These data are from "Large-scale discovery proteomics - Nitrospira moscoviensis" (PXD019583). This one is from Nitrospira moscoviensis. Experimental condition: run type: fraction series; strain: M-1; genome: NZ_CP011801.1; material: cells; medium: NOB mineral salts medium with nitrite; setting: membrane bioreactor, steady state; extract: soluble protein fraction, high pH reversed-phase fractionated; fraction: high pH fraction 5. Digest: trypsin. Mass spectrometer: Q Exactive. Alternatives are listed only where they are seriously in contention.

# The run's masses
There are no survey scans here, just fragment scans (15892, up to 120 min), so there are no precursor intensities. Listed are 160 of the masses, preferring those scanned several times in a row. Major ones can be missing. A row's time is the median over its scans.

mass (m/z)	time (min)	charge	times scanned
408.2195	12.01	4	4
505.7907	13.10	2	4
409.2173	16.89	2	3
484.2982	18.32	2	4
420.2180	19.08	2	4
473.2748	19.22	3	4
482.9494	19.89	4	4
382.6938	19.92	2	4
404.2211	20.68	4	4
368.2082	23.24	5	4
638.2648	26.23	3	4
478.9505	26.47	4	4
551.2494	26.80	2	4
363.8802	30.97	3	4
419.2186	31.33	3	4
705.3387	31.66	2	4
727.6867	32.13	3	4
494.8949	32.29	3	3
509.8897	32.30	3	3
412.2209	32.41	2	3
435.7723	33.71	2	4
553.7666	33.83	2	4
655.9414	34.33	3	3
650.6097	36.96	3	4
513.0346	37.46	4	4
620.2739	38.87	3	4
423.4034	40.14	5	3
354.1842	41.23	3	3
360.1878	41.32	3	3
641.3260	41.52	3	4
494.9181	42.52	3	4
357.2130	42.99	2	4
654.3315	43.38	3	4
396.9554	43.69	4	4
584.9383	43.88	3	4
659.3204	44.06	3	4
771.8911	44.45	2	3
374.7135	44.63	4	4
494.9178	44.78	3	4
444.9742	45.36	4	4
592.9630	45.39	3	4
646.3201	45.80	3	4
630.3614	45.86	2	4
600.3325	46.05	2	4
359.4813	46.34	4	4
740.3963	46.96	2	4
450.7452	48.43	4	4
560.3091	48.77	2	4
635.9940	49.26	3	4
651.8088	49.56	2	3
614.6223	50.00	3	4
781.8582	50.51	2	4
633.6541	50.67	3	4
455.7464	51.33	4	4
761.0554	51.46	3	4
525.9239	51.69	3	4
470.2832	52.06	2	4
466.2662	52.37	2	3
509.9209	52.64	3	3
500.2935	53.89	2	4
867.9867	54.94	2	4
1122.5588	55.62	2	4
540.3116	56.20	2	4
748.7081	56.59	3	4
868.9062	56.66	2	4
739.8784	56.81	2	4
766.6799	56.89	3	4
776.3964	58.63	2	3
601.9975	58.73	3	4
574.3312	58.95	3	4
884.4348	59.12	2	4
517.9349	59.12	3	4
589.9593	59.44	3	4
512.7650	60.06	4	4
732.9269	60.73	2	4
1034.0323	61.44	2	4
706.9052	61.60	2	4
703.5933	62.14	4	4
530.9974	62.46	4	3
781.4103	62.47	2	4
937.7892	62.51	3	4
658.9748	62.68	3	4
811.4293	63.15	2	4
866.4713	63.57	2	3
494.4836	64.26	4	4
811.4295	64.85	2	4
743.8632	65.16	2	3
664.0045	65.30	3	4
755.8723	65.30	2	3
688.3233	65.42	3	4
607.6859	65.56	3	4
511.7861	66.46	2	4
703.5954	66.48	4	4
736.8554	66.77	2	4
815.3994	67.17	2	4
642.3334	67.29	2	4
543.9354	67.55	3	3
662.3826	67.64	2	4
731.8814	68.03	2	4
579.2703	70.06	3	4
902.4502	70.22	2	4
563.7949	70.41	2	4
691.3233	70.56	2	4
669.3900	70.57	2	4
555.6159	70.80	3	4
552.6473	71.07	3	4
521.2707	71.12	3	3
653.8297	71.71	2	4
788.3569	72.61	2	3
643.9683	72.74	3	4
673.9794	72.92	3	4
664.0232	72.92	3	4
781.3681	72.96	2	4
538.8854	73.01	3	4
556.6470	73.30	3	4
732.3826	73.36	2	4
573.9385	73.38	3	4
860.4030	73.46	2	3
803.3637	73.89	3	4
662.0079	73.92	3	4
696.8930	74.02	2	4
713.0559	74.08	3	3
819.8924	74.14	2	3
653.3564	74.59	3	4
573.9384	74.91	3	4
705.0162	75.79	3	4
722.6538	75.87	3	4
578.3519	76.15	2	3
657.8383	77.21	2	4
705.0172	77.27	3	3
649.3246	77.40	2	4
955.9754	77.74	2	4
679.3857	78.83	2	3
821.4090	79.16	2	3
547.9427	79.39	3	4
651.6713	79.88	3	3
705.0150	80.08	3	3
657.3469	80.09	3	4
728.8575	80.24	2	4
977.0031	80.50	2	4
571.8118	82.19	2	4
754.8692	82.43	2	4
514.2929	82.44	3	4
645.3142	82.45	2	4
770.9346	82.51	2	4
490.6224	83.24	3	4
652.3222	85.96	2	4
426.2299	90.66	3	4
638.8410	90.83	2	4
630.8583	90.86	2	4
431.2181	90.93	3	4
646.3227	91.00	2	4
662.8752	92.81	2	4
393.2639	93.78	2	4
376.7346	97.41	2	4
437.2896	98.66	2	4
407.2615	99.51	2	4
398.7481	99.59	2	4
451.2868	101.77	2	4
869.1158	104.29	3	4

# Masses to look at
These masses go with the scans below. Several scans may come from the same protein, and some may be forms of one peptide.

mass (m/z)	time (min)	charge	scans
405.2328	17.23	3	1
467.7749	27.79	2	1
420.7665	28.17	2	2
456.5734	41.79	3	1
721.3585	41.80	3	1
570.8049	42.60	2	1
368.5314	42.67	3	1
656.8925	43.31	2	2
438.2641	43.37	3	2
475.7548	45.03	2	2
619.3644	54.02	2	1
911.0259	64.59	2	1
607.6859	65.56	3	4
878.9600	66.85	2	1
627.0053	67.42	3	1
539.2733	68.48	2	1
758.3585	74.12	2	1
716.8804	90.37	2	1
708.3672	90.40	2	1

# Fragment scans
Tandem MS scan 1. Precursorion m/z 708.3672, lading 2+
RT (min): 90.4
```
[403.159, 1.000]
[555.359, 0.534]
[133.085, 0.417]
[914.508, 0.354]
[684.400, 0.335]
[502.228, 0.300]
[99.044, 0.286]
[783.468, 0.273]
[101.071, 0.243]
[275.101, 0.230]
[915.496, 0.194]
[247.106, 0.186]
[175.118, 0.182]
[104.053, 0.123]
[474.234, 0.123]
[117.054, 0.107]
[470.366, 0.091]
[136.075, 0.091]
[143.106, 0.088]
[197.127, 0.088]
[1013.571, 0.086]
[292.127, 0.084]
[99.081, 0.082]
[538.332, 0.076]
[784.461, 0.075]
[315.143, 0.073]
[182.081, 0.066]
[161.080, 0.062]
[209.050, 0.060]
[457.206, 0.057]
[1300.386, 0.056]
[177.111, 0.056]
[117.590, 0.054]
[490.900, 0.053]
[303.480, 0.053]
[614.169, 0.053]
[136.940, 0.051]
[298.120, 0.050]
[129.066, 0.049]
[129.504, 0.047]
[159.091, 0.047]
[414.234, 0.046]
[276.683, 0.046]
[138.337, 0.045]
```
Ranking:
  [Gln->pyro-Glu]-QYQVMVEPGLLR (99%)
Protein: Cation efflux system protein CzcA (czcA, A0A0K2GDU9)
Interpreted peaks: immonium Q 101.071, immonium M 104.053, immonium Y 136.075, y(1) 175.118, a(2) 247.106, b(2) 275.101, internal YQ 292.127, b(3) 403.159, internal MVEP 457.206, a(4) 474.234, b(4) 502.228, y(5)-NH3 538.332, y(5) 555.359, y(6) 684.400, y(7) 783.468, y(8) 914.508, y(9) 1013.571

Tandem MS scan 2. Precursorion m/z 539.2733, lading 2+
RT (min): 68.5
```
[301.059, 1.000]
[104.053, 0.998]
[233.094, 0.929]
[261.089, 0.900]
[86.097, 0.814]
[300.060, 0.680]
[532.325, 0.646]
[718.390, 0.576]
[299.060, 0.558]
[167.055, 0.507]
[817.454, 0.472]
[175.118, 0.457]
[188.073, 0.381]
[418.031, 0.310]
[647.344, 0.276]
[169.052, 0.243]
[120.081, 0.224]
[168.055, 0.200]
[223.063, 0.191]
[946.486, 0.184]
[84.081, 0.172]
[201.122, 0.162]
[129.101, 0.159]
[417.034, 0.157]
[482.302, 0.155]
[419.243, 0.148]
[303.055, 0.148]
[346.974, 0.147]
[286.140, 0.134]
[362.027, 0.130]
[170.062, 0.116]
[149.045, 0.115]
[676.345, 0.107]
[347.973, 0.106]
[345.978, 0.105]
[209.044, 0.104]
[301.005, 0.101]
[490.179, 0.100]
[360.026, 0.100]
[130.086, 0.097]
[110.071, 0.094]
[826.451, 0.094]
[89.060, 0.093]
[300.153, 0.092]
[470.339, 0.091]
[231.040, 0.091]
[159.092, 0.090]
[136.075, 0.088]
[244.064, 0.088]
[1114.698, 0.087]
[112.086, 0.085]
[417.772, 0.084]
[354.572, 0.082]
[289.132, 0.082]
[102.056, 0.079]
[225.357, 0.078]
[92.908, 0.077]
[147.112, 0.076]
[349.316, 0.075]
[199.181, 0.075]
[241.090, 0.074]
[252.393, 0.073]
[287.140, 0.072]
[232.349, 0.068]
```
Ranking:
  MEVADILMR (99%)
Protein: Ribosome-binding factor A (rbfA, A0A0K2GIT8)
Interpreted peaks: immonium L/I 86.097, immonium E 102.056, immonium M 104.053, immonium R-NH3 112.086, y(1) 175.118, a(2) 233.094, b(2) 261.089, internal VAD 286.140, y(2)-NH3 289.132, internal EVA 300.153, y(3) 419.243, y(4) 532.325, y(5) 647.344, y(6) 718.390, y(7) 817.454, y(8) 946.486

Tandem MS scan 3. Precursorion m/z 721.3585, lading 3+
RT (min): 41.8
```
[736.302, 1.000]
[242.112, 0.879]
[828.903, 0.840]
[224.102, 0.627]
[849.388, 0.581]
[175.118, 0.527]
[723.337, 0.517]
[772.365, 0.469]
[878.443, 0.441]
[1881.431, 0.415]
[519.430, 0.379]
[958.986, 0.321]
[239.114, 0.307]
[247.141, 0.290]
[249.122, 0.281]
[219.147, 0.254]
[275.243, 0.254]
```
Ranking:
  GTTFVIVTHNDKLSAQC[Carbamidomethyl]DR (90%)
Protein: Lipoprotein-releasing system, ATP-binding protein LolD (lolD, A0A0K2GCM8)
Interpreted peaks: y(1) 175.118, internal FV-CO 219.147, internal TH 239.114, b(3)-H2O 242.112, internal FV 247.141, internal TF 249.122, y(6) 736.302, y(13) 2+ 772.365, y(14) 2+ 828.903, y(7) 849.388, y(15) 2+ 878.443

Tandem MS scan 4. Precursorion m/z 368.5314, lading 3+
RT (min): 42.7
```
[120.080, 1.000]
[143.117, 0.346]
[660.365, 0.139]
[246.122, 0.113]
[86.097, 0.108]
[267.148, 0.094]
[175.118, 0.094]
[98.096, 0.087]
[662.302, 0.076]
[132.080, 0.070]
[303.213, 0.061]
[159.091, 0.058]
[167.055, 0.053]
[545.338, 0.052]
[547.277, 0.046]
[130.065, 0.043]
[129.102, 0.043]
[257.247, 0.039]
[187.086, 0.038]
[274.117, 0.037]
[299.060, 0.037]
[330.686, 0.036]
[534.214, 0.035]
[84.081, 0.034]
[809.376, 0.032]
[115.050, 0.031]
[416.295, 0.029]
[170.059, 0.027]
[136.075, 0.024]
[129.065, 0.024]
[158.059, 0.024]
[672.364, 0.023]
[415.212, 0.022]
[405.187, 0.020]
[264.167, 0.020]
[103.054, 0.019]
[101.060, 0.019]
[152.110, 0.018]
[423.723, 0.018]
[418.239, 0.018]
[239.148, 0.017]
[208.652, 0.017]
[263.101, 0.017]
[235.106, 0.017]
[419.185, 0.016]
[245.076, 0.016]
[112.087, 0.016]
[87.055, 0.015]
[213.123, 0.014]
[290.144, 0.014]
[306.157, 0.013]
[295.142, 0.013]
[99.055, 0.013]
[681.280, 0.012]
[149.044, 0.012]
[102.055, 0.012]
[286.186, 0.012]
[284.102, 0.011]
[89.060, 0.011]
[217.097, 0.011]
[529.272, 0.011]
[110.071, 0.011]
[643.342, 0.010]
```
Ranking:
  IRSEAEKDR (45%)
Protein: Protein HflC (hflC, A0A0K2GHW4), if the peptide is right
Interpreted peaks: immonium K-NH3 84.081, immonium L/I 86.097, immonium E 102.055, immonium R-NH3 112.087, y(1) 175.118, y(2) 290.144, y(3) 418.239, y(4)-H2O 529.272, y(4) 547.277

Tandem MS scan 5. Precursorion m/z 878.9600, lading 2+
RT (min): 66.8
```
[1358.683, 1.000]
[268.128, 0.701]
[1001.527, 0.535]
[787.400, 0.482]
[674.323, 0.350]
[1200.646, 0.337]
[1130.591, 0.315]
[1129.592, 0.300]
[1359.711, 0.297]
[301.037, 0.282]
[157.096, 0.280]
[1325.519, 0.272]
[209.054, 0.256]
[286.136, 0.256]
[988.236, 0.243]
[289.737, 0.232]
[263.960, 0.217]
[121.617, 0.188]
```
Ranking:
  SPTIGTAQTLLGNAEAGR (90%)
Protein: Putative Cytochrome c (NITMOv2_3943, A0A0K2GH87)
Interpreted peaks: a(2) 157.096, b(3)-H2O 268.128, b(3) 286.136, y(7) 674.323, y(8) 787.400, y(10) 1001.527, y(11) 1129.592, y(11) isotope 1130.591, y(12) 1200.646, y(14) 1358.683

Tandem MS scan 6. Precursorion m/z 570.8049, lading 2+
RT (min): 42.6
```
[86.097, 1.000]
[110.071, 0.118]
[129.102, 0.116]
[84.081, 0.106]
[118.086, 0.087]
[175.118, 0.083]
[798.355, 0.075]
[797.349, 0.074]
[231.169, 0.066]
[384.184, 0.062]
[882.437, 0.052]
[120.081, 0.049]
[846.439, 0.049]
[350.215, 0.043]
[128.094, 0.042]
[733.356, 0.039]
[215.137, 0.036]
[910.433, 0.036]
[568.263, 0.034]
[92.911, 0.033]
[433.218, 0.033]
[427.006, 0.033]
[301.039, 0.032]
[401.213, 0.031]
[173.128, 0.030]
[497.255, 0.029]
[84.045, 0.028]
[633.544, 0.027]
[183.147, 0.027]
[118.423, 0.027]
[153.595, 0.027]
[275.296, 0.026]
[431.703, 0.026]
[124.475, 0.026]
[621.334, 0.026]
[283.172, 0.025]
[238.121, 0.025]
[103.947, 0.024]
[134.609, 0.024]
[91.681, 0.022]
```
Ranking:
  IVHM[Oxidation]QDGLIV (99%)
Protein: Lipoprotein-releasing system, ATP-binding protein LolD (lolD, A0A0K2GCM8)
Interpreted peaks: immonium Q-NH3 84.045, immonium L/I 86.097, immonium H 110.071, y(1) 118.086, y(2) 231.169, b(3) 350.215, b(4) 497.255, b(7)-CH4SO 733.356, b(7) 797.349, b(7) isotope 798.355, b(8)-CH4SO 846.439, a(8) 882.437, b(8) 910.433

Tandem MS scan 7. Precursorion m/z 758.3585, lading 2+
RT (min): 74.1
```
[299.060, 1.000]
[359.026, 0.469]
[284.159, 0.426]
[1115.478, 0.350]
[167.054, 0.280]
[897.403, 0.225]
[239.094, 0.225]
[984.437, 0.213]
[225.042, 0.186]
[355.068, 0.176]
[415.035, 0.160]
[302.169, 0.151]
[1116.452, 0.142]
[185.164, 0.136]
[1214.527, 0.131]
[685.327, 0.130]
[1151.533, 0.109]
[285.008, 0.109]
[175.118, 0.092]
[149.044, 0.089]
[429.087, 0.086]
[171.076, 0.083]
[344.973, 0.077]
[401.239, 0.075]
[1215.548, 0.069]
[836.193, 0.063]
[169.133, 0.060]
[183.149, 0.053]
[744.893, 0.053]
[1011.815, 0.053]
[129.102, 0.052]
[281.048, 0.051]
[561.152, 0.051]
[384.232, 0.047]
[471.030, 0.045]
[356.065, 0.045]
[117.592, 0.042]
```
Ranking:
  STLVMSPDSEFFR (99%)
Protein: Protein HflC (hflC, A0A0K2GHW4)
Interpreted peaks: b(2)-H2O 171.076, y(1) 175.118, b(3)-H2O 284.159, b(3) 302.169, b(4) 401.239, y(5) 685.327, y(7) 897.403, y(8) 984.437, y(9) 1115.478

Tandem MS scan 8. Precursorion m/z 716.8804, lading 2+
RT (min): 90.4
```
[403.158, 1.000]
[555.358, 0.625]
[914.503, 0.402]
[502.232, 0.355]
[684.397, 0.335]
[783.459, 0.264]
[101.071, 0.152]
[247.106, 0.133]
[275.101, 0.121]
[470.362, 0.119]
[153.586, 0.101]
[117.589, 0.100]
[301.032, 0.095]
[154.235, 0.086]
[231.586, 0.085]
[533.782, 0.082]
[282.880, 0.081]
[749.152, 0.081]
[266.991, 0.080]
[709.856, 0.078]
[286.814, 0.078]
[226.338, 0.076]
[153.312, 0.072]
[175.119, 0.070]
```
Compared with scan 1, this peptide measures about 17.03 Da heavier. Recurring here: that scan's y(1), y(5), y(6), y(7) and y(8).
Ranking:
  QYQVMVEPGLLR (90%)
Protein: Cation efflux system protein CzcA (czcA, A0A0K2GDU9)
Interpreted peaks: a(1) 101.071, y(1) 175.119, b(2)-NH3 275.101, b(3)-NH3 403.158, b(4)-NH3 502.232, y(5) 555.358, y(6) 684.397, y(7) 783.459, y(8) 914.503

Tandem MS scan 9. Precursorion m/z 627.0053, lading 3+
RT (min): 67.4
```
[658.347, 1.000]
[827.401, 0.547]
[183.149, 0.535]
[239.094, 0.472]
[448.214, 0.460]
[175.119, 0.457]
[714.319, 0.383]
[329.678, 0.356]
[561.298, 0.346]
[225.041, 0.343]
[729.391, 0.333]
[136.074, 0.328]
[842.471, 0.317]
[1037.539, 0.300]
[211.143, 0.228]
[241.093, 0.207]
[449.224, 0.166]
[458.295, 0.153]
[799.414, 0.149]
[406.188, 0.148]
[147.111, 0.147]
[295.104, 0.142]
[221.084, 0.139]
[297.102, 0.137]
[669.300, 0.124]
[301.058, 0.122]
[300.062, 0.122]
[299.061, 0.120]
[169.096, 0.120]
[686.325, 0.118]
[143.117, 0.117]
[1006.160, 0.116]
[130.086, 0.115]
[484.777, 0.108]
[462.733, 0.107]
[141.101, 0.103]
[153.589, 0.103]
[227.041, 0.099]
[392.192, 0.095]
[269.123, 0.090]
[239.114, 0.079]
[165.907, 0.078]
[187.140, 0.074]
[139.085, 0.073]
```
Ranking:
  LQGDHYIPIIAPIGTDR (99%)
Protein: Acetylglutamate kinase (argB, A0A0K2G6U8)
Interpreted peaks: immonium Y 136.074, internal AP-CO 141.101, internal AP 169.096, y(1) 175.119, internal IP-CO 183.149, internal IP 211.143, y(6) 2+ 329.678, y(4) 448.214, b(8) 2+ 462.733, y(5) 561.298, y(6) 658.347, a(6) 686.325, b(6) 714.319, y(7) 729.391, b(7) 827.401, y(8) 842.471, b(9) 1037.539

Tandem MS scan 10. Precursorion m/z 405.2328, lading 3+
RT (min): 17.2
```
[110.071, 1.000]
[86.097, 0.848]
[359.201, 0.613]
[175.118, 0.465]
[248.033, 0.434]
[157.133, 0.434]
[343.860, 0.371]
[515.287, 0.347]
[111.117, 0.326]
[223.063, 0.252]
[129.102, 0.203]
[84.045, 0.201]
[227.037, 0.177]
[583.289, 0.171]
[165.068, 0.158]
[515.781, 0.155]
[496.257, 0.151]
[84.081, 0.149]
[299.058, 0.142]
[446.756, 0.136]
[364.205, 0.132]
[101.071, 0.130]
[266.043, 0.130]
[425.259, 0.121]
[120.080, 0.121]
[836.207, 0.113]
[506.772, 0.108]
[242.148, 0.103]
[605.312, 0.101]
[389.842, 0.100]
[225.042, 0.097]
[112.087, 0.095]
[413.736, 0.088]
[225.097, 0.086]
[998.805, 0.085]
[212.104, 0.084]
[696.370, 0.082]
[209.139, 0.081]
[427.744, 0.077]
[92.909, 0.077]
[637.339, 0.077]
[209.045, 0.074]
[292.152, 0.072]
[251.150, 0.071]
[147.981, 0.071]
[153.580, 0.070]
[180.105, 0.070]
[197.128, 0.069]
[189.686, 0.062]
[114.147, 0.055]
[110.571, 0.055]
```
Ranking:
  AIHVRPDLHR (98%)
Protein: Nif-specific regulatory protein NifA (nifA, A0A0K2GIZ6)
Interpreted peaks: immonium L/I 86.097, immonium H 110.071, immonium R-NH3 112.087, a(2) 157.133, y(1) 175.118, y(8) 3+ 343.860, y(3) 425.259, y(7) 2+ 446.756, y(8)-NH3 2+ 506.772, y(8) 2+ 515.287, y(5) 637.339

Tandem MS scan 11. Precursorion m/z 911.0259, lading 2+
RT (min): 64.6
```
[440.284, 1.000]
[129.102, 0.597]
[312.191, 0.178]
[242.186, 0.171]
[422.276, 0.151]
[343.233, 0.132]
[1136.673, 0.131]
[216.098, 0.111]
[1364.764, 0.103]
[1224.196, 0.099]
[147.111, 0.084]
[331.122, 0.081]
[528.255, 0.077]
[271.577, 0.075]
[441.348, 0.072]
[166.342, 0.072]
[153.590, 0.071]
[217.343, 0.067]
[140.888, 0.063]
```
Ranking:
  IKNTDIVQELNLPPVK (90%)
Protein: Iron-sulfur cluster assembly scaffold protein IscU (iscU, A0A0K2GID4)
Interpreted peaks: y(1)-H2O 129.102, y(1) 147.111, internal NT 216.098, b(2) 242.186, internal NTD 331.122, y(3) 343.233, y(4)-H2O 422.276, y(4) 440.284, y(10) 1136.673, y(12) 1364.764

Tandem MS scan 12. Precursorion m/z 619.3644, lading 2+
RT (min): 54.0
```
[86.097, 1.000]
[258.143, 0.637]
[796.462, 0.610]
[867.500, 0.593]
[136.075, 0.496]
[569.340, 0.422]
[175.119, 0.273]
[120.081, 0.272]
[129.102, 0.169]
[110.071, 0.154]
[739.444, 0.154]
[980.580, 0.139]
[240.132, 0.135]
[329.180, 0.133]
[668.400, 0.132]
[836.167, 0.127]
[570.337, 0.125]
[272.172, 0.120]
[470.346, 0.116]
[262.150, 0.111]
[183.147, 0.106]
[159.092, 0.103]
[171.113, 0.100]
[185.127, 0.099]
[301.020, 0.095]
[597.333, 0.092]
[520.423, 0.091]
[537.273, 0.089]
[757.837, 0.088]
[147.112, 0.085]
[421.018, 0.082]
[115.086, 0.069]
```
Ranking:
  SGLLAGAVPVTPR (99%)
Protein: Precorrin-2 C(20)-methyltransferase (cobI, A0A0K2GAM2)
Interpreted peaks: immonium L/I 86.097, internal GL 171.113, y(1) 175.119, internal LA 185.127, b(3)-H2O 240.132, b(3) 258.143, y(2) 272.172, y(5) 569.340, y(6) 668.400, y(7) 739.444, y(8) 796.462, y(9) 867.500, y(10) 980.580

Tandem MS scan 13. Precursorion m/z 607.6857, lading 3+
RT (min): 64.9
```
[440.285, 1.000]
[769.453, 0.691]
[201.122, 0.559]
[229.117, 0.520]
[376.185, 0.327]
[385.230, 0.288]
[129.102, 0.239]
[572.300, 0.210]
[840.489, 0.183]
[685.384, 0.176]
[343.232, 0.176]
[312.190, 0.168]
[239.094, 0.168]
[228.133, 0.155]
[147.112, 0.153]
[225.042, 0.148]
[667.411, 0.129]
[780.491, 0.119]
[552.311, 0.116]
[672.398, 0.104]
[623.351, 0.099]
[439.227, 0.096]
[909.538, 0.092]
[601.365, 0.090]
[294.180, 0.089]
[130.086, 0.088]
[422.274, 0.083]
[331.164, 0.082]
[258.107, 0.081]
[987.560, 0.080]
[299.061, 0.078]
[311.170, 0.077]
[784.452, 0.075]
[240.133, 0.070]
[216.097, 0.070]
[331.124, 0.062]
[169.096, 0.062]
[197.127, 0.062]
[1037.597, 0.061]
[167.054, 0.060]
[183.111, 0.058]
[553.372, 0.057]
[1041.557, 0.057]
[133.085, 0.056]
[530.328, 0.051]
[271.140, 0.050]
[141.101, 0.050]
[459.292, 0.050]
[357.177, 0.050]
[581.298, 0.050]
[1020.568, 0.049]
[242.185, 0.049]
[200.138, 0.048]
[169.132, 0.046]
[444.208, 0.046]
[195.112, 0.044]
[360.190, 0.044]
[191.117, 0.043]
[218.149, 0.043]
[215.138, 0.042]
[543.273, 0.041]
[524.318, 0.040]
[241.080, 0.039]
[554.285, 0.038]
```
The same neutral mass as scan 11, at another charge and at about the same time. The peaks in common include that scan's b(2), y(1), y(3) and y(4).
Ranking:
  IKNTDIVQELNLPPVK (99%)
Protein: Iron-sulfur cluster assembly scaffold protein IscU (iscU, A0A0K2GID4)
Interpreted peaks: y(1)-H2O 129.102, y(1)-NH3 130.086, y(1) 147.112, b(2) 242.185, internal PPV 294.180, internal NTD 331.124, y(3) 343.232, internal VQE 357.177, y(4)-H2O 422.274, y(4) 440.285, internal NTDI 444.208, y(5) 553.372, b(5)-H2O 554.285, b(5) 572.300, y(6) 667.411, b(6) 685.384, y(7) 780.491, b(7) 784.452, y(8) 909.538, y(9)-NH3 1020.568, y(9) 1037.597, b(9) 1041.557

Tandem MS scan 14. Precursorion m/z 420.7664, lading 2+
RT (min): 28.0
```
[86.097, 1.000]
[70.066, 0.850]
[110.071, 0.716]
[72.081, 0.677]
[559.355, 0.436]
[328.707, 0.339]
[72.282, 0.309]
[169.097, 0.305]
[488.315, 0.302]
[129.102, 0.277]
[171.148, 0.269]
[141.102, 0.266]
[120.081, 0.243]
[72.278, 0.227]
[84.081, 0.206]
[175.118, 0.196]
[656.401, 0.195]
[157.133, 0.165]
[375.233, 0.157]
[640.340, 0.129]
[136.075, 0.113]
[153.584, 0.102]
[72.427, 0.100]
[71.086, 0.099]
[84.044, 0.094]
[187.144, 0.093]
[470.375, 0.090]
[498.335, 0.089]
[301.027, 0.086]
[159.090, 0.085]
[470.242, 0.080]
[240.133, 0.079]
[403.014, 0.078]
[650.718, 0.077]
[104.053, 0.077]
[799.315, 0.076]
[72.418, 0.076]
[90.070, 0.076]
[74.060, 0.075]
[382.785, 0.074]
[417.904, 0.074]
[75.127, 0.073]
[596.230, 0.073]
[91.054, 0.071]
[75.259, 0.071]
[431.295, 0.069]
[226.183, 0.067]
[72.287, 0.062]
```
Ranking:
  LAPALVTR (99%)
Protein: DNA repair protein RecO (recO, A0A0K2GFT7)
Interpreted peaks: immonium P 70.066, immonium V 72.081, immonium T 74.060, immonium L/I 86.097, internal AP-CO 141.102, a(2) 157.133, internal AP 169.097, y(1) 175.118, internal APA 240.133, y(6) 2+ 328.707, y(3) 375.233, y(4) 488.315, y(5) 559.355, y(6) 656.401

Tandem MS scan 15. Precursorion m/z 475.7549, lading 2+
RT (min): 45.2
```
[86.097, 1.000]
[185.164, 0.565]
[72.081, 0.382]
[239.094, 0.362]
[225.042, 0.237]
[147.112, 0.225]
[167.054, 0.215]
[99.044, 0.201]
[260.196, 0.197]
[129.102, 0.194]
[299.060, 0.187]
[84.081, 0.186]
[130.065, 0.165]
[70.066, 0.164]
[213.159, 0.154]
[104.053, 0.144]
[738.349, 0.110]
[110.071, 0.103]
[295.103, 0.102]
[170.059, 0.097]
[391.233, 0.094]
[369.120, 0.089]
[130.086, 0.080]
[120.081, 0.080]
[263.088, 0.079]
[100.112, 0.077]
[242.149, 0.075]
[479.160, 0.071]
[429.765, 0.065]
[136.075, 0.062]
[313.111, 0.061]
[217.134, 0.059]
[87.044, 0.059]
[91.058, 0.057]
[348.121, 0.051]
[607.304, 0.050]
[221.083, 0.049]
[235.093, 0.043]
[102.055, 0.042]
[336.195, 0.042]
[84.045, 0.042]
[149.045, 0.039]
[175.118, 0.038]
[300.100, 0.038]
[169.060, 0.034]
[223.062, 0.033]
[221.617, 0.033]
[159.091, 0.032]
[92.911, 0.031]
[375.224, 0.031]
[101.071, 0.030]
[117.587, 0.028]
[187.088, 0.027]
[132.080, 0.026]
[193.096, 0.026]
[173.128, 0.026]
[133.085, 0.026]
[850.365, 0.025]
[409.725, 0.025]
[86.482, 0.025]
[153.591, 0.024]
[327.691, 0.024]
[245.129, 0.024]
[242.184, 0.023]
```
Ranking:
  LVMMTDIK (99%)
Protein: Acetylglutamate kinase (argB, A0A0K2G6U8)
Interpreted peaks: immonium V 72.081, immonium K-NH3 84.081, immonium L/I 86.097, immonium M 104.053, y(1)-H2O 129.102, y(1)-NH3 130.086, y(1) 147.112, a(2) 185.164, b(2) 213.159, internal MM-CO 235.093, y(2)-H2O 242.184, y(2) 260.196, internal MM 263.088, internal MTD 348.121, y(3) 375.224, internal MMTD 479.160, y(5) 607.304, y(6) 738.349

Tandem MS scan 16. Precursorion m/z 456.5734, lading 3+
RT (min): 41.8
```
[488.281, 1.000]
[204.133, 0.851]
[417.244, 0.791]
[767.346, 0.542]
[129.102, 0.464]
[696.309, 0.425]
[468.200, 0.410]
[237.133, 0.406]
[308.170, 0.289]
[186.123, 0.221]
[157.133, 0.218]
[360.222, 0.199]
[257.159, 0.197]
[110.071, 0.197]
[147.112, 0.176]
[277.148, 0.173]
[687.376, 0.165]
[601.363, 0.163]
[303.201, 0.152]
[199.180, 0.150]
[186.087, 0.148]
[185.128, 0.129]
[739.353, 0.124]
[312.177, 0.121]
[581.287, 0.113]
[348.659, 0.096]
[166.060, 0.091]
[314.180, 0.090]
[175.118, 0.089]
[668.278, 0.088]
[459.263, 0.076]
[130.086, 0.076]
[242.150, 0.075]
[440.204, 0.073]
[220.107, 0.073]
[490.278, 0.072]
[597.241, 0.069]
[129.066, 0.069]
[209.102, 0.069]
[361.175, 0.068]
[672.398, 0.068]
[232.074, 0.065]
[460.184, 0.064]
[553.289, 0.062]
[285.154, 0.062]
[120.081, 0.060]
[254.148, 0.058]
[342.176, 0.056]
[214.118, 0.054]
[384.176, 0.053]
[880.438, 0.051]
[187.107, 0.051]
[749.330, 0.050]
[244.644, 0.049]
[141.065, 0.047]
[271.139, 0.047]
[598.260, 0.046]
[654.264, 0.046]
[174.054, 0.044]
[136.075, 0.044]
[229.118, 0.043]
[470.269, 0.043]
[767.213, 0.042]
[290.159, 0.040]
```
Ranking:
  VHAC[Carbamidomethyl]LDALAGGVGK (99%)
Protein: Acetylglutamate kinase (argB, A0A0K2G6U8)
Interpreted peaks: immonium H 110.071, internal AG 129.066, y(1)-H2O 129.102, y(1)-NH3 130.086, y(1) 147.112, internal AL-CO 157.133, internal AL 185.128, internal AGG 186.087, y(2)-H2O 186.123, y(2)-NH3 187.107, y(2) 204.133, internal HA 209.102, internal GGV 214.118, internal LD 229.118, internal AC[Carbamidomethyl] 232.074, b(2) 237.133, internal LAG 242.150, y(6) 2+ 244.644, internal GGVG 271.139, internal AGGV 285.154, b(3)-H2O 290.159, y(3) 303.201, b(3) 308.170, b(6) 2+ 348.659, y(4) 360.222, b(7) 2+ 384.176, y(5) 417.244, a(4) 440.204, internal AC[Carbamidomethyl]LD 460.184, b(4) 468.200, y(6) 488.281, a(5) 553.289, b(5) 581.287, y(7) 601.363, y(8) 672.398, b(6) 696.309, a(7) 739.353, b(7)-H2O 749.330, b(7) 767.346, b(8) 880.438

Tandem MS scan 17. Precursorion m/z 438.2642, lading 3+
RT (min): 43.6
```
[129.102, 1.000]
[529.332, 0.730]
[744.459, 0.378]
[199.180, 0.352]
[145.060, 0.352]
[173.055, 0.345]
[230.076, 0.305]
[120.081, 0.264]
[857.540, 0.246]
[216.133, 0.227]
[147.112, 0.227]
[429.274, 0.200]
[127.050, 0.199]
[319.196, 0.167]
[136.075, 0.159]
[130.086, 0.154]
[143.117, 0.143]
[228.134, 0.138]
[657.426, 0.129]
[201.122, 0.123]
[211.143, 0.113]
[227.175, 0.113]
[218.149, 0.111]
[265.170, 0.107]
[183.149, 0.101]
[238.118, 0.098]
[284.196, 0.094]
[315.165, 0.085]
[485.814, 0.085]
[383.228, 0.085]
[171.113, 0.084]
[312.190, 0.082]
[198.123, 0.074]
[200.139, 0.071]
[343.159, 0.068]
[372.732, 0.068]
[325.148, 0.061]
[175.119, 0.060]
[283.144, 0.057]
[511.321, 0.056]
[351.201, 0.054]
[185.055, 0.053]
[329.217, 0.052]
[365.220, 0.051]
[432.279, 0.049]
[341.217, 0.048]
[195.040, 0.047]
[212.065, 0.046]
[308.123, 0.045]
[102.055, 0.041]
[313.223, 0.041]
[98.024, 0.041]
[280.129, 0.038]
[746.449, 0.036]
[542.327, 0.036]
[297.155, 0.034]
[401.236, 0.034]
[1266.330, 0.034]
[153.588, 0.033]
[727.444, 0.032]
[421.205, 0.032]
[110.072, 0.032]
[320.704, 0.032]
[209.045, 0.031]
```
Ranking:
  DGGLILSKPLTAK (99%)
Protein: Acetylglutamate kinase (argB, A0A0K2G6U8)
Interpreted peaks: y(1)-H2O 129.102, y(1)-NH3 130.086, internal GL-CO 143.117, a(2) 145.060, y(1) 147.112, internal GL 171.113, b(2) 173.055, internal PL-CO 183.149, internal SK-H2O 198.123, internal LI-CO 199.180, y(2)-H2O 200.139, y(2)-NH3 201.122, internal PL 211.143, b(3)-H2O 212.065, internal SK 216.133, y(2) 218.149, internal LI 227.175, internal GGL 228.134, b(3) 230.076, y(5) 2+ 265.170, internal GLI 284.196, internal PLT 312.190, a(4) 315.165, y(3) 319.196, y(6)-NH3 2+ 320.704, b(4)-H2O 325.148, y(6) 2+ 329.217, internal GGLI 341.217, b(4) 343.159, y(7) 2+ 372.732, internal PLTA 383.228, y(8) 2+ 429.274, y(4) 432.279, y(9) 2+ 485.814, y(5)-H2O 511.321, y(5) 529.332, y(6) 657.426, y(7) 744.459, y(8) 857.540

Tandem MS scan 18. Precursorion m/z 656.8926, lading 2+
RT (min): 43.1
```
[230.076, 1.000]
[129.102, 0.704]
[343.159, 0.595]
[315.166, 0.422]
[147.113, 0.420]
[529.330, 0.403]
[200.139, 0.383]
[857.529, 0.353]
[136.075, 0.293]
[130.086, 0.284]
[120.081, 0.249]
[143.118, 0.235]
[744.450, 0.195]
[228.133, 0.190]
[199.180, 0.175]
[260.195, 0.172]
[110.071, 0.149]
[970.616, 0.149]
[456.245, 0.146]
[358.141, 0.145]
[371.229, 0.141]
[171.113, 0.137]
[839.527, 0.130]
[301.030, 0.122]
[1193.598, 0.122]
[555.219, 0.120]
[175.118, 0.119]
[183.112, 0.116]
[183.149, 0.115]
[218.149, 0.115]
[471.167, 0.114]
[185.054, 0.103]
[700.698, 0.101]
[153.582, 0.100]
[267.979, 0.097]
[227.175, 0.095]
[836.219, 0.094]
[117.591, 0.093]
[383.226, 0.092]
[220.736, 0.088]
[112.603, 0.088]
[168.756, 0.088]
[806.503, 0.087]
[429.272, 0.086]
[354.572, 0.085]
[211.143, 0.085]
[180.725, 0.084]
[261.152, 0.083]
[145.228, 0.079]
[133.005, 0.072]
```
Same neutral mass as scan 17, in a different charge state and at about the same time. The peaks in common include scan 17's b(3), b(4), y(1), y(2), y(5), y(7), y(8) and y(8) 2+.
Ranking:
  DGGLILSKPLTAK (99%)
Protein: Acetylglutamate kinase (argB, A0A0K2G6U8)
Interpreted peaks: y(1)-H2O 129.102, y(1)-NH3 130.086, y(1) 147.113, y(2)-H2O 200.139, y(2) 218.149, internal GGL 228.133, b(3) 230.076, a(4) 315.166, b(4) 343.159, internal PLTA 383.226, y(8) 2+ 429.272, b(5) 456.245, y(5) 529.330, y(7) 744.450, y(8)-H2O 839.527, y(8) 857.529, y(9) 970.616

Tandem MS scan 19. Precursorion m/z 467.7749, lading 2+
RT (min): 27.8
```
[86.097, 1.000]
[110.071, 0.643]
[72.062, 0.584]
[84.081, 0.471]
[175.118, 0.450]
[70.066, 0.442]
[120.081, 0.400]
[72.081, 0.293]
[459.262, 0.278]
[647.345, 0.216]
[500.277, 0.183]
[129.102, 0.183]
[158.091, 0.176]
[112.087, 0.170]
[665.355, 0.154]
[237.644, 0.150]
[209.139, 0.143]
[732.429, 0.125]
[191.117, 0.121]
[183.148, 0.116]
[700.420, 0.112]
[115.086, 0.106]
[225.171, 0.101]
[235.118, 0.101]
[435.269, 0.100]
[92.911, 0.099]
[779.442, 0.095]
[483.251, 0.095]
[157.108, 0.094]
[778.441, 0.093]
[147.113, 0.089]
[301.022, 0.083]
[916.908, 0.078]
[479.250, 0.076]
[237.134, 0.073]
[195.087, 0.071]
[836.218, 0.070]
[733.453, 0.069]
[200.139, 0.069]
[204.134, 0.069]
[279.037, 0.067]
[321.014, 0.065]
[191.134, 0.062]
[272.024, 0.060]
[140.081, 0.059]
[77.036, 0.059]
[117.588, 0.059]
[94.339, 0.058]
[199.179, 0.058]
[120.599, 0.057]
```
Ranking:
  RITEFIR (99%)
Protein: Serine aminopeptidase S33 domain-containing protein (NITMOv2_4550, A0A0K2GJ96)
Interpreted peaks: immonium L/I 86.097, immonium R-NH3 112.087, immonium F 120.081, y(1)-H2O 157.108, y(1)-NH3 158.091, y(1) 175.118, y(3) 435.269, prec-NH3 2+ 459.262, b(4)-NH3 483.251, b(4) 500.277, b(5) 647.345, y(5) 665.355, y(6) 778.441

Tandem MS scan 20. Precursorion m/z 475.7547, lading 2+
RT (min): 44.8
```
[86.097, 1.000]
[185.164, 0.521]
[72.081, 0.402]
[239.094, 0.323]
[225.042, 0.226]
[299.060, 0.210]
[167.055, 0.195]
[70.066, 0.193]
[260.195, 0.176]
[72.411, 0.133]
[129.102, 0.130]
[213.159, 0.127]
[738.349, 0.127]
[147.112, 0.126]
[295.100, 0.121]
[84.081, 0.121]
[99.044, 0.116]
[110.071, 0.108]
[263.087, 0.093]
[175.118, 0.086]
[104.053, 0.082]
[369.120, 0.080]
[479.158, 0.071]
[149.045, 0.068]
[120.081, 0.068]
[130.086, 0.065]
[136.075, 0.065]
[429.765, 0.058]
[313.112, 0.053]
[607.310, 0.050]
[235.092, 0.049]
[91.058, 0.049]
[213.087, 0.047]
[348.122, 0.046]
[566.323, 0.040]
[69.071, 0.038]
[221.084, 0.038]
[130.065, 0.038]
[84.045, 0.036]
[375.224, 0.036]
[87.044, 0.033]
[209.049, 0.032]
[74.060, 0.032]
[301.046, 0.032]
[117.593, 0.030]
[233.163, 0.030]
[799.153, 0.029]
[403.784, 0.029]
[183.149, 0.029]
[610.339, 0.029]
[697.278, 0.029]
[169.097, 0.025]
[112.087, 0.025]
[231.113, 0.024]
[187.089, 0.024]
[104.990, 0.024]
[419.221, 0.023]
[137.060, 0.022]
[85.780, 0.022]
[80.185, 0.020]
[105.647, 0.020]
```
Same precursor as scan 15 and at about the same time. The peaks in common include that scan's b(2), y(1), y(2), y(3), y(5) and y(6).
Ranking:
  LVMMTDIK (99%)
Protein: Acetylglutamate kinase (argB, A0A0K2G6U8)
Interpreted peaks: immonium V 72.081, immonium T 74.060, immonium K-NH3 84.081, immonium L/I 86.097, immonium M 104.053, y(1)-H2O 129.102, y(1)-NH3 130.086, y(1) 147.112, a(2) 185.164, b(2) 213.159, internal MM-CO 235.092, y(2) 260.195, internal MM 263.087, internal MTD 348.122, y(3) 375.224, y(7) 2+ 419.221, internal MMTD 479.158, y(5) 607.310, y(6) 738.349

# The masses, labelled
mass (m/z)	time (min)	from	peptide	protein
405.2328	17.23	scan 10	AIHVRPDLHR	nifA
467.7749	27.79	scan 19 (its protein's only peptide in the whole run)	RITEFIR	Serine aminopeptidase S33 domain-containing protein (A0A0K2GJ96) (rests on one peptide)
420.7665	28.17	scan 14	LAPALVTR	recO
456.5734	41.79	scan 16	VHAC[Carbamidomethyl]LDALAGGVGK	argB
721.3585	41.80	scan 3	GTTFVIVTHNDKLSAQC[Carbamidomethyl]DR	lolD
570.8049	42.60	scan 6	IVHM[Oxidation]QDGLIV	lolD
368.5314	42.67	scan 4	IRSEAEKDR (only a guess)	hflC, if the peptide is right
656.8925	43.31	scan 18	DGGLILSKPLTAK	argB
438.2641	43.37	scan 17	DGGLILSKPLTAK	argB
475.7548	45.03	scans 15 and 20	LVMMTDIK	argB
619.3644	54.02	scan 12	SGLLAGAVPVTPR	cobI
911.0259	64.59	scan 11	IKNTDIVQELNLPPVK	iscU
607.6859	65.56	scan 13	IKNTDIVQELNLPPVK	iscU
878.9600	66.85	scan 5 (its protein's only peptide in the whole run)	SPTIGTAQTLLGNAEAGR	Putative Cytochrome c (A0A0K2GH87) (rests on one peptide)
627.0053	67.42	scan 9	LQGDHYIPIIAPIGTDR	argB
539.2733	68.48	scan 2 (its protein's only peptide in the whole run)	MEVADILMR	rbfA (rests on one peptide)
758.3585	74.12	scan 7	STLVMSPDSEFFR	hflC
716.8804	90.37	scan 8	QYQVMVEPGLLR	czcA
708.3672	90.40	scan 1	[Gln->pyro-Glu]-QYQVMVEPGLLR	czcA

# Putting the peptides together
- Scans 3 and 6: 2 peptides of Lipoprotein-releasing system, ATP-binding protein LolD (lolD, A0A0K2GCM8). These scans cover residues 192-220 of its 220 residues.
- Scans 9, 15, 16, 17, 18 and 20: 4 peptides of Acetylglutamate kinase (argB, A0A0K2G6U8). These scans cover residues 126-138, 174-190, 215-222 and 257-270 of its 298 residues.